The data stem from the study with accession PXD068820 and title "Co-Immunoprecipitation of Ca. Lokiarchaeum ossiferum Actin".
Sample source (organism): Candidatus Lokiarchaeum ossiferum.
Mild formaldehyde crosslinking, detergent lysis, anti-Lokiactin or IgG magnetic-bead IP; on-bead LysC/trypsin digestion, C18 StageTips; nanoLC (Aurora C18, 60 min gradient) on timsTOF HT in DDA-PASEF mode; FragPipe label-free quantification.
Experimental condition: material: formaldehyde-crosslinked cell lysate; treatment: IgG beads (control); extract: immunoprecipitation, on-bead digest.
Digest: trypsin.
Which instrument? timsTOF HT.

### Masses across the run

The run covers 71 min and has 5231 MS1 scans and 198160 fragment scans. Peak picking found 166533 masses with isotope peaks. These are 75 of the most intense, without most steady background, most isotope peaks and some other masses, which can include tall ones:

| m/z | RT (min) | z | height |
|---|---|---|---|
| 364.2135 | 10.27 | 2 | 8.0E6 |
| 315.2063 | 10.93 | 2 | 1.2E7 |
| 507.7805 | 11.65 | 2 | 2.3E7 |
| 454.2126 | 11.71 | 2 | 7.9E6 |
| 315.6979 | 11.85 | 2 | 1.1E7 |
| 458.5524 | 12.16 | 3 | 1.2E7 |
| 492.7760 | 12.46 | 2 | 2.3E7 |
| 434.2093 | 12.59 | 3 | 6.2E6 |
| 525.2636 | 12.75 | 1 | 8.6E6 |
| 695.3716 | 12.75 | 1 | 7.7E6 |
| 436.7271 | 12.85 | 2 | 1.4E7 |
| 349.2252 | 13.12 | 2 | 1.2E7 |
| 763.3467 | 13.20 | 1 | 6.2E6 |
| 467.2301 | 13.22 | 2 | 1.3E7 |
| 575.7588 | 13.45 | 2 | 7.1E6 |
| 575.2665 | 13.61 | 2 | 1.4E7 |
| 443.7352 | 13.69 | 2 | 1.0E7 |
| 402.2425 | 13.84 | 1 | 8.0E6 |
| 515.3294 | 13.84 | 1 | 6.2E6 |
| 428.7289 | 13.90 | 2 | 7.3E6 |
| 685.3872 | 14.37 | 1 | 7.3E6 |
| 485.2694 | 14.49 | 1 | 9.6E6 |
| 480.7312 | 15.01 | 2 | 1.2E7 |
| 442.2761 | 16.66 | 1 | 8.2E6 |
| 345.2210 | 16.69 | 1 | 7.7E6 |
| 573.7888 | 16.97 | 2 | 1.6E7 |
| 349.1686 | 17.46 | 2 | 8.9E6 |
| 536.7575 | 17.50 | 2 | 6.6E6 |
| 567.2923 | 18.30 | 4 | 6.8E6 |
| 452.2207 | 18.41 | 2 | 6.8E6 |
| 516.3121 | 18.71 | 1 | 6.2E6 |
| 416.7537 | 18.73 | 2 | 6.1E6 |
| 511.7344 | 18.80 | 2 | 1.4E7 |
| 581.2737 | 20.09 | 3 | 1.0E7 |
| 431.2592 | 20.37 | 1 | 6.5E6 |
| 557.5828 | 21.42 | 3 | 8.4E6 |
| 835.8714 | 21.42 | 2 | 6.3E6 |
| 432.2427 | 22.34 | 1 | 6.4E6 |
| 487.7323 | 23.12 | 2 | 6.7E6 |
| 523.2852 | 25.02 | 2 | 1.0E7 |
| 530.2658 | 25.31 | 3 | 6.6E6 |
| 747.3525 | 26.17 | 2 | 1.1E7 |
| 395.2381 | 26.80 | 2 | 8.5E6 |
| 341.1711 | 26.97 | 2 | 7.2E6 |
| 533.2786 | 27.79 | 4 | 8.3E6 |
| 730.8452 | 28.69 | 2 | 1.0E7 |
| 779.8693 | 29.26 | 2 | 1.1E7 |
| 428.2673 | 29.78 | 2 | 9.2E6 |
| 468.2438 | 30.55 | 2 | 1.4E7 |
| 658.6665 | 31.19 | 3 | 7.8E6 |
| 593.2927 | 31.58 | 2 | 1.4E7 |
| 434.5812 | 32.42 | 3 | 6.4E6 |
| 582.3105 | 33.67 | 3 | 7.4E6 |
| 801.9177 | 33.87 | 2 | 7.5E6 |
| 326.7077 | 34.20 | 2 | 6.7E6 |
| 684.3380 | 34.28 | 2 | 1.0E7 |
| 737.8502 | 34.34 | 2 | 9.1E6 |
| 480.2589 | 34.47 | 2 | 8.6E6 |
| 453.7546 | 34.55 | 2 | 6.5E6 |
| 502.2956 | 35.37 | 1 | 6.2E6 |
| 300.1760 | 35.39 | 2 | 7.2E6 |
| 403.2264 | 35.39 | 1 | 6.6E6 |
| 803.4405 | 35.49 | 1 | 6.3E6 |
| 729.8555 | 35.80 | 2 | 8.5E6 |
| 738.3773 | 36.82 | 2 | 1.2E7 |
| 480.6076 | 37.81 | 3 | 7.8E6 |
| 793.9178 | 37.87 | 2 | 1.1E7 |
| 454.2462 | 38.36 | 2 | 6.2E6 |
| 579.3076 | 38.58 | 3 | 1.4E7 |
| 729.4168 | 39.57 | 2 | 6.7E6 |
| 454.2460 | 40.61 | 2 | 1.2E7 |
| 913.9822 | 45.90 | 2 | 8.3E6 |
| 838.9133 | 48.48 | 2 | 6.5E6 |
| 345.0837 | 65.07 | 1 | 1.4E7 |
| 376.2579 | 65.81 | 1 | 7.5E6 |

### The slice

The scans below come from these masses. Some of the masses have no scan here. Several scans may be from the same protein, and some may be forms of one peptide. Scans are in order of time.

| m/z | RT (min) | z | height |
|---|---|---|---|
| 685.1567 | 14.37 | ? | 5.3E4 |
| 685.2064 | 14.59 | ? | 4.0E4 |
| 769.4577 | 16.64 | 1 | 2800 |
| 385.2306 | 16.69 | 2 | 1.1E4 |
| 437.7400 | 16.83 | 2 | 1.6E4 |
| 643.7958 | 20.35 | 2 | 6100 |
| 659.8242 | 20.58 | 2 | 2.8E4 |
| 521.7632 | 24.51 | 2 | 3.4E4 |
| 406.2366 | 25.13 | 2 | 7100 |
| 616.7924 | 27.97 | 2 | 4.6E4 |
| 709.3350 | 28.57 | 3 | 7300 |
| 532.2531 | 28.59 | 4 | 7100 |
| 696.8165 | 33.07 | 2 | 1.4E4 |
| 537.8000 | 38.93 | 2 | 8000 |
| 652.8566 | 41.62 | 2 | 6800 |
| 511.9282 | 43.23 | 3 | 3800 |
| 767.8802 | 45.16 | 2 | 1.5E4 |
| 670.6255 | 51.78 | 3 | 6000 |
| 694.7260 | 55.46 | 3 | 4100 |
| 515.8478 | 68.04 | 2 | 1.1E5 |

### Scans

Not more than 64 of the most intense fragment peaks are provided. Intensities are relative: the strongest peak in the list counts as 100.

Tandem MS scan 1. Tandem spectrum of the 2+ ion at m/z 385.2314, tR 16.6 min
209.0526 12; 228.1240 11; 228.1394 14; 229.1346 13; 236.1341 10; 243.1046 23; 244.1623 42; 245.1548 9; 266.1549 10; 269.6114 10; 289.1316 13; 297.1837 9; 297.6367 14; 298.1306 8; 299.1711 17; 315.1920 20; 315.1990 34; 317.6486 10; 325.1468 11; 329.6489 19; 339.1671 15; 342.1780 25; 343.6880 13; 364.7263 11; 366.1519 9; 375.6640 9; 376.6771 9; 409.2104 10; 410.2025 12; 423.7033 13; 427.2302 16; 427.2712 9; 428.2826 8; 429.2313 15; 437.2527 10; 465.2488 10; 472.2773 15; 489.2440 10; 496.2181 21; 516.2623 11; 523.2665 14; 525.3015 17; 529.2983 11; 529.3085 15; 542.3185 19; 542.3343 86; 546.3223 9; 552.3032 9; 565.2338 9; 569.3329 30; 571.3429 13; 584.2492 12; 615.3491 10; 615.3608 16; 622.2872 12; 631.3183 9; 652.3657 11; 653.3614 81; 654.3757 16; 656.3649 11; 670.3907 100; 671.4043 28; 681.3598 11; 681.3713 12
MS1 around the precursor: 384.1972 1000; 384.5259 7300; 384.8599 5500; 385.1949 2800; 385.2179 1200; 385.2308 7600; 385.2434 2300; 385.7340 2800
Match: VQNIAPK
Reliability: 0.99
Alternative assignments: n/a
Source protein: CR-type domain-containing protein (NEF87_000991, A0ABY6HMQ9)
Fragment assignments: 244.1623 [y(2)], 299.1711 [NIA internal], 315.1990 [y(3)], 325.1468 [b(3)-17], 342.1780 [b(3)], 427.2302 [QNIA internal], 428.2826 [y(4)], 437.2527 [b(4)-18], 525.3015 [y(5)-17], 542.3343 [y(5)], 653.3614 [y(6)-17], 670.3907 [y(6)]

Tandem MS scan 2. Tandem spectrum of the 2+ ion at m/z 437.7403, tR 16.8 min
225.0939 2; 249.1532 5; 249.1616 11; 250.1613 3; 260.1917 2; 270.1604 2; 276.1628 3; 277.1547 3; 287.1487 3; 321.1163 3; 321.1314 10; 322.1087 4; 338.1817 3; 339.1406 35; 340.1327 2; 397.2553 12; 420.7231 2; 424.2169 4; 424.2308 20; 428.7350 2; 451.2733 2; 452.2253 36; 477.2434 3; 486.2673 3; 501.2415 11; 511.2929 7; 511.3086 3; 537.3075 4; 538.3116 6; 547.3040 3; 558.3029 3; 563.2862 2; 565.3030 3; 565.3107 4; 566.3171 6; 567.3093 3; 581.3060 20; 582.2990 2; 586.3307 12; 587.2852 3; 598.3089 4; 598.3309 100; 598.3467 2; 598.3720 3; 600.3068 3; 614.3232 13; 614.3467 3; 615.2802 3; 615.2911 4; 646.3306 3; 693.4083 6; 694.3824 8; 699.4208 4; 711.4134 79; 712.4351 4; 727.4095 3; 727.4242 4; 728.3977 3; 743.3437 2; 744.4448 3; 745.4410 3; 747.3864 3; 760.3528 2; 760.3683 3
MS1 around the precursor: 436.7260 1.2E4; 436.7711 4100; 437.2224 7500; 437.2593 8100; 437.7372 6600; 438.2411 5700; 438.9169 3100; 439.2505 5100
Match: YLSNHIK
Reliability: 0.98
Alternative assignments: n/a
Source protein: Phosphoenolpyruvate carboxykinase [GTP] (pckG, A0ABY6HWC6)
Fragment assignments: 249.1616 [a(2)], 277.1547 [b(2)], 321.1314 [SNH-18 internal], 339.1406 [SNH internal], 397.2553 [y(3)], 428.7350 [precursor-18^2], 452.2253 [LSNH internal], 511.2929 [y(4)], 581.3060 [y(5)-17], 598.3309 [y(5)], 615.2911 [b(5)], 693.4083 [y(6)-18], 694.3824 [y(6)-17], 711.4134 [y(6)]

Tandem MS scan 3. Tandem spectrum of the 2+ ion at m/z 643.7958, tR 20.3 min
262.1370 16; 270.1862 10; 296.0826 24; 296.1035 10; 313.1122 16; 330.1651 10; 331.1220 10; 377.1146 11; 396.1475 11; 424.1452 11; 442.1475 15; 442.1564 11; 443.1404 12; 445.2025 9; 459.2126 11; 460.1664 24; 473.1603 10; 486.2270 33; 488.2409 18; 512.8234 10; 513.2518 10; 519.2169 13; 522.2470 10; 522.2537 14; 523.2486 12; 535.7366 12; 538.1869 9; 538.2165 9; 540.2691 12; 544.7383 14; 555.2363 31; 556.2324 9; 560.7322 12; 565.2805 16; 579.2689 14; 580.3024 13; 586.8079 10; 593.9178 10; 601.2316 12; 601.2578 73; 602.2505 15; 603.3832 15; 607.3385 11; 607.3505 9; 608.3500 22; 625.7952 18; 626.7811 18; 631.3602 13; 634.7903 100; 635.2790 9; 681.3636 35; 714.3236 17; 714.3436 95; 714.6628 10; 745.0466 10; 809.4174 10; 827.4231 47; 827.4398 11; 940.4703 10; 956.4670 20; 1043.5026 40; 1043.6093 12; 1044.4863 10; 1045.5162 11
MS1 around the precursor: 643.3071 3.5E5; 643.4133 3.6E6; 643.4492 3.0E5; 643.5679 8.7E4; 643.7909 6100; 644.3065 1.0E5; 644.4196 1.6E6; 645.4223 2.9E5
Match: ENSELLDSHDK
Reliability: 0.99
Alternative assignments: n/a
Source protein: BAR domain-containing protein (NEF87_003839, A0ABY6HYC5)
Fragment assignments: 262.1370 [y(2)], 313.1122 [b(3)-18], 330.1651 [SEL internal], 331.1220 [b(3)], 442.1564 [b(4)-18], 443.1404 [b(4)-17], 460.1664 [b(4)], 486.2270 [y(4)], 513.2518 [y(9)-18^2], 522.2537 [y(9)^2], 555.2363 [b(5)-18], 556.2324 [b(5)-17], 579.2689 [y(10)^2], 601.2578 [y(5)], 634.7903 [precursor-18^2], 635.2790 [precursor-17^2], 714.3436 [y(6)], 809.4174 [y(7)-18], 827.4231 [y(7)], 956.4670 [y(8)], 1043.5026 [y(9)]

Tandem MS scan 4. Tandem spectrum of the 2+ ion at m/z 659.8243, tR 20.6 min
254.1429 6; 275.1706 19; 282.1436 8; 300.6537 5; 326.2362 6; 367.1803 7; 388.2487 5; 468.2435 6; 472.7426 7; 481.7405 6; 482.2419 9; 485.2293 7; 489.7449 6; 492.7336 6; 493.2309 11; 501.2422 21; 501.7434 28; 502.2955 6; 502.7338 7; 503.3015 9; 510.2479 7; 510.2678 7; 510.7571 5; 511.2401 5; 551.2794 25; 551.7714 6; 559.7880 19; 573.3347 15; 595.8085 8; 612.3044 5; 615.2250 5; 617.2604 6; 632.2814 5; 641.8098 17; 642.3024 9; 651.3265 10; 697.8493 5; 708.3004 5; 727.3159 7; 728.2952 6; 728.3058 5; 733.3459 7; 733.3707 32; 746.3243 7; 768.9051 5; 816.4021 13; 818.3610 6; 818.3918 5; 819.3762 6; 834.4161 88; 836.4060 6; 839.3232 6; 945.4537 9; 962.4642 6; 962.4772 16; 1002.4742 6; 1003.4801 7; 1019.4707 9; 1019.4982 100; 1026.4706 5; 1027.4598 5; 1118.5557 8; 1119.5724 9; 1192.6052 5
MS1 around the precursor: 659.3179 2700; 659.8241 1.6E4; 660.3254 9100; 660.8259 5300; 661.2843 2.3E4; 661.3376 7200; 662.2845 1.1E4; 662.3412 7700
Match: EAVGQTC[+57.0215]ANIQK
Reliability: 0.99
Alternative assignments: n/a
Source protein: 50S ribosomal protein L6 (NEF87_003552, A0ABY6HUS0)
Fragment assignments: 275.1706 [y(2)], 282.1436 [b(3)-18], 367.1803 [y(6)^2], 388.2487 [y(3)], 472.7426 [y(8)-18^2], 481.7405 [y(8)^2], 485.2293 [b(5)], 501.2422 [y(9)-18^2], 501.7434 [y(9)-17^2], 502.2955 [y(4)], 510.2479 [y(9)^2], 551.2794 [y(10)-17^2], 559.7880 [y(10)^2], 573.3347 [y(5)], 728.3058 [b(7)-18], 733.3707 [y(6)], 746.3243 [b(7)], 816.4021 [y(7)-18], 834.4161 [y(7)], 945.4537 [y(8)-17], 962.4772 [y(8)], 1002.4742 [y(9)-17], 1003.4801 [y(9)-17 iso1], 1019.4982 [y(9)], 1026.4706 [b(10)-18], 1027.4598 [b(10)-17], 1118.5557 [y(10)]

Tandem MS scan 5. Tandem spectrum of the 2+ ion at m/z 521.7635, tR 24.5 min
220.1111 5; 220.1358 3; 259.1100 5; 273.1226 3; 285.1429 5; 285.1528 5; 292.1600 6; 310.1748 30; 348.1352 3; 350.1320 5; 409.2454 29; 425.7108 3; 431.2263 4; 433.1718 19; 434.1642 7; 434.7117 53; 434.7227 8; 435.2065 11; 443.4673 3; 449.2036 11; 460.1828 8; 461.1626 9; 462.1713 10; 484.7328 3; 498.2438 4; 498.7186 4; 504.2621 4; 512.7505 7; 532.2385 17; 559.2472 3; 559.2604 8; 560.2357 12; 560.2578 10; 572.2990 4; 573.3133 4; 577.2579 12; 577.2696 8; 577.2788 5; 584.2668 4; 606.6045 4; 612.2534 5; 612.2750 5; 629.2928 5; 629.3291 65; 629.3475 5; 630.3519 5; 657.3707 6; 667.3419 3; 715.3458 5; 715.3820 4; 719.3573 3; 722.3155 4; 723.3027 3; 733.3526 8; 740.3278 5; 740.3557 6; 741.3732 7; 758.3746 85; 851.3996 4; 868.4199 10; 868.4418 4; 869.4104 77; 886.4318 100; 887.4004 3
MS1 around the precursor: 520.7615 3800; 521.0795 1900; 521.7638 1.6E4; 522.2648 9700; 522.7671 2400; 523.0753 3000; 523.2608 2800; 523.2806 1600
Match: GVQEGYVYK
Reliability: 0.99
Alternative assignments: n/a
Source protein: 50S ribosomal protein L6 (NEF87_003552, A0ABY6HUS0)
Fragment assignments: 285.1528 [b(3)], 310.1748 [y(2)], 350.1320 [EGY internal], 409.2454 [y(3)], 434.7117 [y(7)-18^2], 435.2065 [y(7)-17^2], 449.2036 [EGYV internal], 484.7328 [y(8)-17^2], 512.7505 [precursor-18^2], 629.3291 [y(5)], 715.3458 [b(7)-18], 733.3526 [b(7)], 740.3557 [y(6)-18], 758.3746 [y(6)], 868.4199 [y(7)-18], 869.4104 [y(7)-17], 886.4318 [y(7)]

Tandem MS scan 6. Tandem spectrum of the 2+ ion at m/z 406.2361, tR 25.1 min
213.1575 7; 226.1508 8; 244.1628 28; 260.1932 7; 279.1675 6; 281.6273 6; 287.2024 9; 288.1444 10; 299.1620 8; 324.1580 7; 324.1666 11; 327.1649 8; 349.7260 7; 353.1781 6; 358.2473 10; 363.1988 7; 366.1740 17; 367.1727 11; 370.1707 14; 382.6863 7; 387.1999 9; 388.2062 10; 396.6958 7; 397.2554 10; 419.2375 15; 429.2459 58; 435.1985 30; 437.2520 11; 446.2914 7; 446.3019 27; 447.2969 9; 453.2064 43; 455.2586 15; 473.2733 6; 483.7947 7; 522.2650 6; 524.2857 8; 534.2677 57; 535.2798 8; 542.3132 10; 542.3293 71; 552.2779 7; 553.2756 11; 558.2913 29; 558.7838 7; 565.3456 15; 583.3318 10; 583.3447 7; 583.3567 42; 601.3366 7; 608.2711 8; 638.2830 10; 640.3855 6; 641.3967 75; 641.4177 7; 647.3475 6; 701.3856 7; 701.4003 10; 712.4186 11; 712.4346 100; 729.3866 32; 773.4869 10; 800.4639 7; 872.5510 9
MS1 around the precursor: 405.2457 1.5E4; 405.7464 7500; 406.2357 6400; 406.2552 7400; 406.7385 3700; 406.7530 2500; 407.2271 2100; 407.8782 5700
Match: DLHSVIK
Reliability: 0.95
Alternative assignments: n/a
Source protein: BAR domain-containing protein (NEF87_003839, A0ABY6HYC5)
Fragment assignments: 260.1932 [y(2)], 324.1666 [HSV internal], 366.1740 [b(3)], 435.1985 [b(4)-18], 437.2520 [LHSV internal], 446.3019 [y(4)], 453.2064 [b(4)], 534.2677 [b(5)-18], 552.2779 [b(5)], 565.3456 [y(5)-18], 583.3567 [y(5)], 647.3475 [b(6)-18]

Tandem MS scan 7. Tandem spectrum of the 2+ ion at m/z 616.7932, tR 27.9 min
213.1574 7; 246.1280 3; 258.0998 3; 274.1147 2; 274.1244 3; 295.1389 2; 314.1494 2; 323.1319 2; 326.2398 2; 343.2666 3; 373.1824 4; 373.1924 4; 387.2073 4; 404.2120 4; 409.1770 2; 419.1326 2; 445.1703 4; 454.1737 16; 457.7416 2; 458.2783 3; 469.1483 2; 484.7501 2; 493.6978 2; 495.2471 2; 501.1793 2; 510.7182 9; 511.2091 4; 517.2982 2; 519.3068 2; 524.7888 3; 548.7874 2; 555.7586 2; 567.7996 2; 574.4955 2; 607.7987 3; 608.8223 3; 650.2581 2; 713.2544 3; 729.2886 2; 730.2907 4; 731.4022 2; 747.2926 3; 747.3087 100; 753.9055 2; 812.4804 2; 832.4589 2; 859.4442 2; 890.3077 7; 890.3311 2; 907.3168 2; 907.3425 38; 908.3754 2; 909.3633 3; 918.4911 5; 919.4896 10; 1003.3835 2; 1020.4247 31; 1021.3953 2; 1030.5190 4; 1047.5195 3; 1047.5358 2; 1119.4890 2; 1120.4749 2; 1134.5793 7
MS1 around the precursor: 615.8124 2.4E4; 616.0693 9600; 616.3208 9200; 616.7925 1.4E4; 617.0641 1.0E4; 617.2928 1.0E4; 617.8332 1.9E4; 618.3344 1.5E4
Match: LVIC[+57.0215]PDC[+57.0215]NNK
Reliability: 0.99
Alternative assignments: n/a
Source protein: CR-type domain-containing protein (NEF87_000991, A0ABY6HMQ9)
Fragment assignments: 213.1574 [b(2)], 246.1280 [IC[+57.0215]-28 internal], 274.1244 [IC[+57.0215] internal], 326.2398 [b(3)], 373.1924 [VIC[+57.0215] internal], 445.1703 [y(7)-18^2], 454.1737 [y(7)^2], 510.7182 [y(8)^2], 650.2581 [y(5)], 729.2886 [y(6)-18], 730.2907 [y(6)-17], 747.3087 [y(6)], 890.3077 [y(7)-17], 907.3425 [y(7)], 1003.3835 [y(8)-17], 1020.4247 [y(8)], 1119.4890 [y(9)]

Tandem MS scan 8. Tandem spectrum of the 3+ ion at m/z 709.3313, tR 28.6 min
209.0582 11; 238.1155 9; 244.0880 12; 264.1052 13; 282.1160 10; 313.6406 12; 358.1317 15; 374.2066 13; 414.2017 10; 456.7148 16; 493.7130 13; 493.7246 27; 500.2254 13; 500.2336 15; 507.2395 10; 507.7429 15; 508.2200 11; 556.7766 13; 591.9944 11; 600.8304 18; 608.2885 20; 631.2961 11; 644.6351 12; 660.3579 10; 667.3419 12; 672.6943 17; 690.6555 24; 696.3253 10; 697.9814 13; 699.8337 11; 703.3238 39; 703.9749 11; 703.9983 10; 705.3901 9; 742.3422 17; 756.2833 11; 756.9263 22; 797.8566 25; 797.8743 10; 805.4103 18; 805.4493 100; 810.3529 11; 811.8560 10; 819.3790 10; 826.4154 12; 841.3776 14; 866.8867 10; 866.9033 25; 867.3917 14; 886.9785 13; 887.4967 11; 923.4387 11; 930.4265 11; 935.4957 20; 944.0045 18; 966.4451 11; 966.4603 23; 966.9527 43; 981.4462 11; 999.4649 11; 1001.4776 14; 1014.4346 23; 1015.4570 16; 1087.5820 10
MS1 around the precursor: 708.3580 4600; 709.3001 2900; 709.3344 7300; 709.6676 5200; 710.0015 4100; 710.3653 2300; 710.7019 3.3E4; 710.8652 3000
Match: GHSIHYDGFISATNHDQAR
Reliability: 0.99
Alternative assignments: n/a
Source protein: Phosphoenolpyruvate carboxykinase [GTP] (pckG, A0ABY6HWC6)
Fragment assignments: 264.1052 [b(3)-18], 282.1160 [b(3)], 456.7148 [y(8)^2], 500.2336 [y(9)^2], 556.7766 [y(10)^2], 608.2885 [y(5)-18], 644.6351 [y(17)^3], 703.3238 [precursor-18^3], 742.3422 [b(14)-17^2], 797.8743 [y(14)^2], 810.3529 [b(7)], 819.3790 [b(15)^2], 841.3776 [y(7)], 867.3917 [b(8)], 966.4603 [y(17)^2], 981.4462 [y(9)-18], 999.4649 [y(9)], 1014.4346 [b(9)]

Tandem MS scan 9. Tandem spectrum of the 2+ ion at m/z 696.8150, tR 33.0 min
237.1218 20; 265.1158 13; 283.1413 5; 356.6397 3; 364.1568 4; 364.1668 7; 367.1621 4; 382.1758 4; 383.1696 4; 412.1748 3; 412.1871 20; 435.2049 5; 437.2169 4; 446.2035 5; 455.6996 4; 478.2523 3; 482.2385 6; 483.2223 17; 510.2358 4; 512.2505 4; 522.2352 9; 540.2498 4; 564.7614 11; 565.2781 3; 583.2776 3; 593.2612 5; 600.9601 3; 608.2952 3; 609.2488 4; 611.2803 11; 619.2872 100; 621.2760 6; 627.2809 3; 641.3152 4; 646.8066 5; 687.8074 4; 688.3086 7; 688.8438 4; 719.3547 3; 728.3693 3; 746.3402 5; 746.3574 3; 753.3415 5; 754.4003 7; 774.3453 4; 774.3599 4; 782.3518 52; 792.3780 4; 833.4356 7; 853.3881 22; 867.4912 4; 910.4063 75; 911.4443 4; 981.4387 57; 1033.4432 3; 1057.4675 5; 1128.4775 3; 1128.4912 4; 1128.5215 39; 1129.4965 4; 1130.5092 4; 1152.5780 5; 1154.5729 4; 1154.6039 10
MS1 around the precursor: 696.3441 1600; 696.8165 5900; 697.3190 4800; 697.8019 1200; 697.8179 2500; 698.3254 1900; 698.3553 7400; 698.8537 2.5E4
Match: TYFAGAYPSAC[+57.0215]GK
Reliability: 0.99
Alternative assignments: n/a
Source protein: Phosphoenolpyruvate carboxykinase [GTP] (pckG, A0ABY6HWC6)
Fragment assignments: 237.1218 [a(2)], 265.1158 [b(2)], 364.1668 [y(3)], 382.1758 [YFA internal], 383.1696 [y(7)-17^2], 412.1871 [b(3)], 435.2049 [y(4)], 455.6996 [y(9)^2], 483.2223 [b(4)], 512.2505 [a(5)], 522.2352 [y(5)], 540.2498 [b(5)], 564.7614 [y(11)^2], 593.2612 [b(6)-18], 611.2803 [b(6)], 619.2872 [y(6)], 687.8074 [precursor-18^2], 688.3086 [precursor-17^2], 774.3453 [b(7)], 782.3518 [y(7)], 853.3881 [y(8)], 910.4063 [y(9)], 981.4387 [y(10)], 1128.5215 [y(11)]

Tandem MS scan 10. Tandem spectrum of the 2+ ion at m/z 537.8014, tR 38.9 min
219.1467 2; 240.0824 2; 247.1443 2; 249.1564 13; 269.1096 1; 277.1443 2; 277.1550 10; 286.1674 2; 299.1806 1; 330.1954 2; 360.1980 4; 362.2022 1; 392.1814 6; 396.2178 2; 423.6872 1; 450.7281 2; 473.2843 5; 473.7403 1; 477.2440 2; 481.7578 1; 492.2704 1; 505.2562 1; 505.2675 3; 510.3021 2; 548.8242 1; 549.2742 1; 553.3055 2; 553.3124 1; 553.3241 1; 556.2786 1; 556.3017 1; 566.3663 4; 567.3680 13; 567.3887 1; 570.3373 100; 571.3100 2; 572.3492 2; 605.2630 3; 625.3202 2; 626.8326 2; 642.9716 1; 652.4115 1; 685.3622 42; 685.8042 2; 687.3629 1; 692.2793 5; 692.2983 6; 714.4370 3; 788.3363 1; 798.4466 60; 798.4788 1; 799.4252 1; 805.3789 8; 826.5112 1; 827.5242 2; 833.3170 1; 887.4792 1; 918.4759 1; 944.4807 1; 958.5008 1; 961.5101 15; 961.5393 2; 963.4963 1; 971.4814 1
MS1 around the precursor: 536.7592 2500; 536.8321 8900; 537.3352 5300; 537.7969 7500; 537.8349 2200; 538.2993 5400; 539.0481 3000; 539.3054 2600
Match: IYIDPIANR
Reliability: 0.99
Alternative assignments: n/a
Source protein: Phosphoenolpyruvate carboxykinase [GTP] (pckG, A0ABY6HWC6)
Fragment assignments: 249.1564 [a(2)], 277.1550 [b(2)], 360.1980 [y(3)], 392.1814 [YID internal], 473.2843 [y(4)], 505.2675 [b(4)], 553.3124 [y(5)-17], 570.3373 [y(5)], 685.3622 [y(6)], 798.4466 [y(7)], 944.4807 [y(8)-17], 961.5101 [y(8)]

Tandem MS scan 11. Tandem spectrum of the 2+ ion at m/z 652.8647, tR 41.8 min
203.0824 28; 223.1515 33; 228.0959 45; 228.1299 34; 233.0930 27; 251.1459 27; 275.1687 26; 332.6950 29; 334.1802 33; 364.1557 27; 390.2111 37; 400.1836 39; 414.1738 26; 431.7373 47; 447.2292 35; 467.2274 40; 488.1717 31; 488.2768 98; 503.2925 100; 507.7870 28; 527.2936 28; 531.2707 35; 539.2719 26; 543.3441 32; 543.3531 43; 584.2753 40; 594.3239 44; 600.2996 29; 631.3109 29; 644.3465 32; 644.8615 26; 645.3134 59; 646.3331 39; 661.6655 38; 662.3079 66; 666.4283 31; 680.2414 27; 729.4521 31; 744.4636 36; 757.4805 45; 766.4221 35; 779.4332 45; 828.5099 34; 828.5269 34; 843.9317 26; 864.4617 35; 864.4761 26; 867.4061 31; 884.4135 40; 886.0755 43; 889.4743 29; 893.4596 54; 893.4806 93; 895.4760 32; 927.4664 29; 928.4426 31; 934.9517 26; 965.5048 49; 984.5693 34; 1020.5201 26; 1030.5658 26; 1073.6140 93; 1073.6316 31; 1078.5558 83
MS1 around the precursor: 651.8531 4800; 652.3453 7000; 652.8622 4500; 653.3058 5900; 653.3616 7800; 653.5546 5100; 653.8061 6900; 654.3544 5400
Match: LLNANLDYIQK
Reliability: 0.90
Alternative assignments: n/a
Source protein: Metallo-beta-lactamase domain-containing protein (NEF87_002971, A0ABY6HTE5)
Fragment assignments: 275.1687 [y(2)], 390.2111 [y(6)^2], 531.2707 [y(9)-17^2], 644.3465 [precursor-17^2], 779.4332 [y(6)], 893.4806 [y(7)], 1030.5658 [b(9)], 1078.5558 [y(9)]

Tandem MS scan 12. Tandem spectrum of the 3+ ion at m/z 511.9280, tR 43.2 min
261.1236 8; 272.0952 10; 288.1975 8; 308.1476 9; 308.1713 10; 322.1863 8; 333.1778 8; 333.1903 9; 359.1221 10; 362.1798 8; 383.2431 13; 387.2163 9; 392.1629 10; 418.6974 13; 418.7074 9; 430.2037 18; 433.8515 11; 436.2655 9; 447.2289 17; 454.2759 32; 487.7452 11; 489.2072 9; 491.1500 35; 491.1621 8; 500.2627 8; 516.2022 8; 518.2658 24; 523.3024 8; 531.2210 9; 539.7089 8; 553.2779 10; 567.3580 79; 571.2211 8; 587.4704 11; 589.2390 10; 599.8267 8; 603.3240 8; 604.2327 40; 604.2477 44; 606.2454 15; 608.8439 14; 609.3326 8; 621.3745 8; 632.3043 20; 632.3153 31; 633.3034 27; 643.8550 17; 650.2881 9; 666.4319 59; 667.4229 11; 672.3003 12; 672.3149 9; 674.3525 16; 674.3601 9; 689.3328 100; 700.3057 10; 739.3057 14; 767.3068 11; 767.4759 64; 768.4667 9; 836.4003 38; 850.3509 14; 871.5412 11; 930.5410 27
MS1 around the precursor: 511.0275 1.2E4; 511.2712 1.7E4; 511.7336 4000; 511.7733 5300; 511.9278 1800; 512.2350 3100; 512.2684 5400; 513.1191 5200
Match: SC[+57.0215]DQIYTVIAHVK
Reliability: 0.99
Alternative assignments: n/a
Source protein: BAR domain-containing protein (NEF87_003839, A0ABY6HYC5)
Fragment assignments: 308.1713 [AHV internal], 322.1863 [IAH internal], 383.2431 [y(3)], 436.2655 [y(4)-18], 454.2759 [y(4)], 491.1500 [b(4)], 567.3580 [y(5)], 604.2327 [b(5)], 643.8550 [y(11)^2], 666.4319 [y(6)], 739.3057 [a(6)], 767.3068 [b(6)], 767.4759 [y(7)], 850.3509 [b(7)-18], 930.5410 [y(8)]

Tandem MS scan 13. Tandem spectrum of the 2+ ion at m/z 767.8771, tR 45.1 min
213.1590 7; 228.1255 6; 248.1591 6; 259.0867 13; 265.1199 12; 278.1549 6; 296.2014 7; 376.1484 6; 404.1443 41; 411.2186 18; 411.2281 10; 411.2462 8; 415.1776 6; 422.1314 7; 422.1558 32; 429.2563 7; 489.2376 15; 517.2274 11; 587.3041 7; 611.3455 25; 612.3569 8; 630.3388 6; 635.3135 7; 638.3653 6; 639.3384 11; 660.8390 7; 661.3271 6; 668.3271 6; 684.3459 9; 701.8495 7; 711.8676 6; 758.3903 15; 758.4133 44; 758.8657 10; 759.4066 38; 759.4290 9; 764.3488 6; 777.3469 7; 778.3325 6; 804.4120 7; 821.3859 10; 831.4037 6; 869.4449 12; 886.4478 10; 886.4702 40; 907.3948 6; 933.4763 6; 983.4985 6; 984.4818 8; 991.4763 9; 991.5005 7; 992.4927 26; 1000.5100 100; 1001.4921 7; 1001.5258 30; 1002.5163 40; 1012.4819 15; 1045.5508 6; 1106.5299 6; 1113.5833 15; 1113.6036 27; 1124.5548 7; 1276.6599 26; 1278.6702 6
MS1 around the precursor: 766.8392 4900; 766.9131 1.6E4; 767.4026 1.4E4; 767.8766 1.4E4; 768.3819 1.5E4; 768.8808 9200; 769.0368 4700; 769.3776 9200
Match: EEYINQFSIYTK
Reliability: 0.99
Alternative assignments: n/a
Source protein: Phosphoenolpyruvate carboxykinase [GTP] (pckG, A0ABY6HWC6)
Fragment assignments: 248.1591 [y(2)], 265.1199 [YT internal], 404.1443 [b(3)-18], 411.2281 [y(3)], 422.1558 [b(3)], 517.2274 [b(4)-18], 611.3455 [y(5)], 758.4133 [y(6)], 758.8657 [precursor-18^2], 777.3469 [b(6)], 869.4449 [y(7)-17], 886.4702 [y(7)], 907.3948 [b(7)-17], 983.4985 [y(8)-17], 1000.5100 [y(8)], 1106.5299 [b(9)-18], 1113.6036 [y(9)], 1276.6599 [y(10)]

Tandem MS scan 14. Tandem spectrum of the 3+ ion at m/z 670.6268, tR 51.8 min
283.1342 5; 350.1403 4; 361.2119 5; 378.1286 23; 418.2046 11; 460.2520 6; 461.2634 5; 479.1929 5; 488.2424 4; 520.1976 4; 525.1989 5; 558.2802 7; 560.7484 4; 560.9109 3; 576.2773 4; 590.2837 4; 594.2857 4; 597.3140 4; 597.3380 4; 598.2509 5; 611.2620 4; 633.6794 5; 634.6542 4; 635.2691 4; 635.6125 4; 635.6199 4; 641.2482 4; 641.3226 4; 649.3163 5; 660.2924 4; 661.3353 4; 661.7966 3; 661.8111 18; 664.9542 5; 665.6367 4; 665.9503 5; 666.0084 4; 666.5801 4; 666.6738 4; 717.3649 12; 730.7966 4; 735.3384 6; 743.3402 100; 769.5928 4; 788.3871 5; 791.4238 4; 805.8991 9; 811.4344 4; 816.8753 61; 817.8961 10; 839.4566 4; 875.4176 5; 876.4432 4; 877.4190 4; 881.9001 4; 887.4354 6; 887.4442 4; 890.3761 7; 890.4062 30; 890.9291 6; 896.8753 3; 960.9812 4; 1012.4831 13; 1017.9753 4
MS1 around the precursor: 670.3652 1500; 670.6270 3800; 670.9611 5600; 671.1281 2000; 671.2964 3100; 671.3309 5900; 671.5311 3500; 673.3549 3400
Match: DDFFYFYHSAGELNER
Reliability: 0.99
Alternative assignments: n/a
Source protein: Phosphoenolpyruvate carboxykinase [GTP] (pckG, A0ABY6HWC6)
Fragment assignments: 350.1403 [a(3)], 378.1286 [b(3)], 418.2046 [y(3)], 525.1989 [b(4)], 611.2620 [YFYH internal], 661.8111 [y(11)^2], 664.9542 [precursor-17^3], 743.3402 [y(12)^2], 788.3871 [y(7)], 816.8753 [y(13)^2], 875.4176 [y(8)], 881.9001 [y(14)-17^2], 890.4062 [y(14)^2], 1012.4831 [y(9)]

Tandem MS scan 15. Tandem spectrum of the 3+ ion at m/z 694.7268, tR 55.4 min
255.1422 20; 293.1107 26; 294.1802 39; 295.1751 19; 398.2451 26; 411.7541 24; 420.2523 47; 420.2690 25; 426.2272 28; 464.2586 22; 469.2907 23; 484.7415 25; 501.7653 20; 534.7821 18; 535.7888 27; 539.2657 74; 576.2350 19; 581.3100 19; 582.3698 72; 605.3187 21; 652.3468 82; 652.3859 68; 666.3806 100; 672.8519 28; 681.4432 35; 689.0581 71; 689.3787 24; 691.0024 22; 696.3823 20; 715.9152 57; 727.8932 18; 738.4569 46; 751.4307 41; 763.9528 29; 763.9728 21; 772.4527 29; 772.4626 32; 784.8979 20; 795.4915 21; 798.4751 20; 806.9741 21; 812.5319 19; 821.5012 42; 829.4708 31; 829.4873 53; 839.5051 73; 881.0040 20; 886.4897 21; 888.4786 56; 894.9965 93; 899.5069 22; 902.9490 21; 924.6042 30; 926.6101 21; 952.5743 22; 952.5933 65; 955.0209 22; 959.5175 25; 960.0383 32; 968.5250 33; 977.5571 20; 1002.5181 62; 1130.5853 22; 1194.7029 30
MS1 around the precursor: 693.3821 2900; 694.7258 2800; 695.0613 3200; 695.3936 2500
Match: RQIALVGTLQNHVLNMFK
Reliability: 0.99
Alternative assignments: n/a
Source protein: 50S ribosomal protein L6 (NEF87_003552, A0ABY6HUS0)
Fragment assignments: 294.1802 [y(2)], 398.2451 [b(3)], 420.2523 [b(8)^2], 464.2586 [NHVL internal], 469.2907 [b(4)], 501.7653 [y(8)^2], 539.2657 [y(4)], 582.3698 [b(5)], 652.3468 [y(5)], 666.3806 [b(12)^2], 672.8519 [y(11)^2], 681.4432 [b(6)], 689.0581 [precursor-17^3], 715.9152 [b(13)^2], 738.4569 [b(7)], 751.4307 [y(6)], 763.9528 [b(14)-17^2], 772.4527 [b(14)^2], 821.5012 [b(8)-18], 829.4708 [b(15)^2], 839.5051 [b(8)], 886.4897 [b(16)-17^2], 888.4786 [y(7)], 894.9965 [b(16)^2], 899.5069 [y(16)^2], 924.6042 [a(9)], 952.5933 [b(9)], 955.0209 [y(17)-17^2], 959.5175 [b(17)-18^2], 960.0383 [b(17)-17^2], 968.5250 [b(17)^2], 1002.5181 [y(8)], 1130.5853 [y(9)], 1194.7029 [b(11)]

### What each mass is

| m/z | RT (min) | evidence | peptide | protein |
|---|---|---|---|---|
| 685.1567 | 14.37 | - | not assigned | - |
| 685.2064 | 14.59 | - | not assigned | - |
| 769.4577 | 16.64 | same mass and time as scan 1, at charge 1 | VQNIAPK | CR-type domain-containing protein (A0ABY6HMQ9) |
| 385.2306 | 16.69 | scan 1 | VQNIAPK | CR-type domain-containing protein (A0ABY6HMQ9) |
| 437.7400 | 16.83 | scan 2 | YLSNHIK | pckG |
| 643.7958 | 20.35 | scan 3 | ENSELLDSHDK | BAR domain-containing protein (A0ABY6HYC5) |
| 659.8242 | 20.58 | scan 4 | EAVGQTC[+57.0215]ANIQK | 50S ribosomal protein L6 (A0ABY6HUS0) |
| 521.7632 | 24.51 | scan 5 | GVQEGYVYK | 50S ribosomal protein L6 (A0ABY6HUS0) |
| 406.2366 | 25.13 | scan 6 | DLHSVIK | BAR domain-containing protein (A0ABY6HYC5) |
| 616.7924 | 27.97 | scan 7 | LVIC[+57.0215]PDC[+57.0215]NNK | CR-type domain-containing protein (A0ABY6HMQ9) |
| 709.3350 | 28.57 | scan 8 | GHSIHYDGFISATNHDQAR | pckG |
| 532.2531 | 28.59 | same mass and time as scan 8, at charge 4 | GHSIHYDGFISATNHDQAR | pckG |
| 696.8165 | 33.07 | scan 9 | TYFAGAYPSAC[+57.0215]GK | pckG |
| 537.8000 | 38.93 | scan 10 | IYIDPIANR | pckG |
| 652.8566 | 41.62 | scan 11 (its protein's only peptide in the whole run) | LLNANLDYIQK | Metallo-beta-lactamase domain-containing protein (A0ABY6HTE5) (rests on one peptide) |
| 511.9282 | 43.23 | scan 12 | SC[+57.0215]DQIYTVIAHVK | BAR domain-containing protein (A0ABY6HYC5) |
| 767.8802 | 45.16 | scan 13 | EEYINQFSIYTK | pckG |
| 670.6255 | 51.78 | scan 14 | DDFFYFYHSAGELNER | pckG |
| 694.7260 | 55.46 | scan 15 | RQIALVGTLQNHVLNMFK | 50S ribosomal protein L6 (A0ABY6HUS0) |
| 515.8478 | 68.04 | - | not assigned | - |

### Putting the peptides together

- Scans 1 and 7: 2 peptides of CR-type domain-containing protein (NEF87_000991, A0ABY6HMQ9). These scans cover residues 69-75 and 137-146 of its 356 residues.
- Scans 2, 8, 9, 10, 13 and 14: 6 peptides of Phosphoenolpyruvate carboxykinase [GTP] (pckG, A0ABY6HWC6). These scans cover residues 73-91, 184-199, 210-218, 269-281, 485-491 and 569-580 of its 630 residues.
- Scans 3, 6 and 12: 3 peptides of BAR domain-containing protein (NEF87_003839, A0ABY6HYC5). These scans cover residues 31-41, 237-249 and 251-257 of its 451 residues.
- Scans 4, 5 and 15: 3 peptides of 50S ribosomal protein L6 (NEF87_003552, A0ABY6HUS0). These scans cover residues 65-91 and 150-161 of its 193 residues.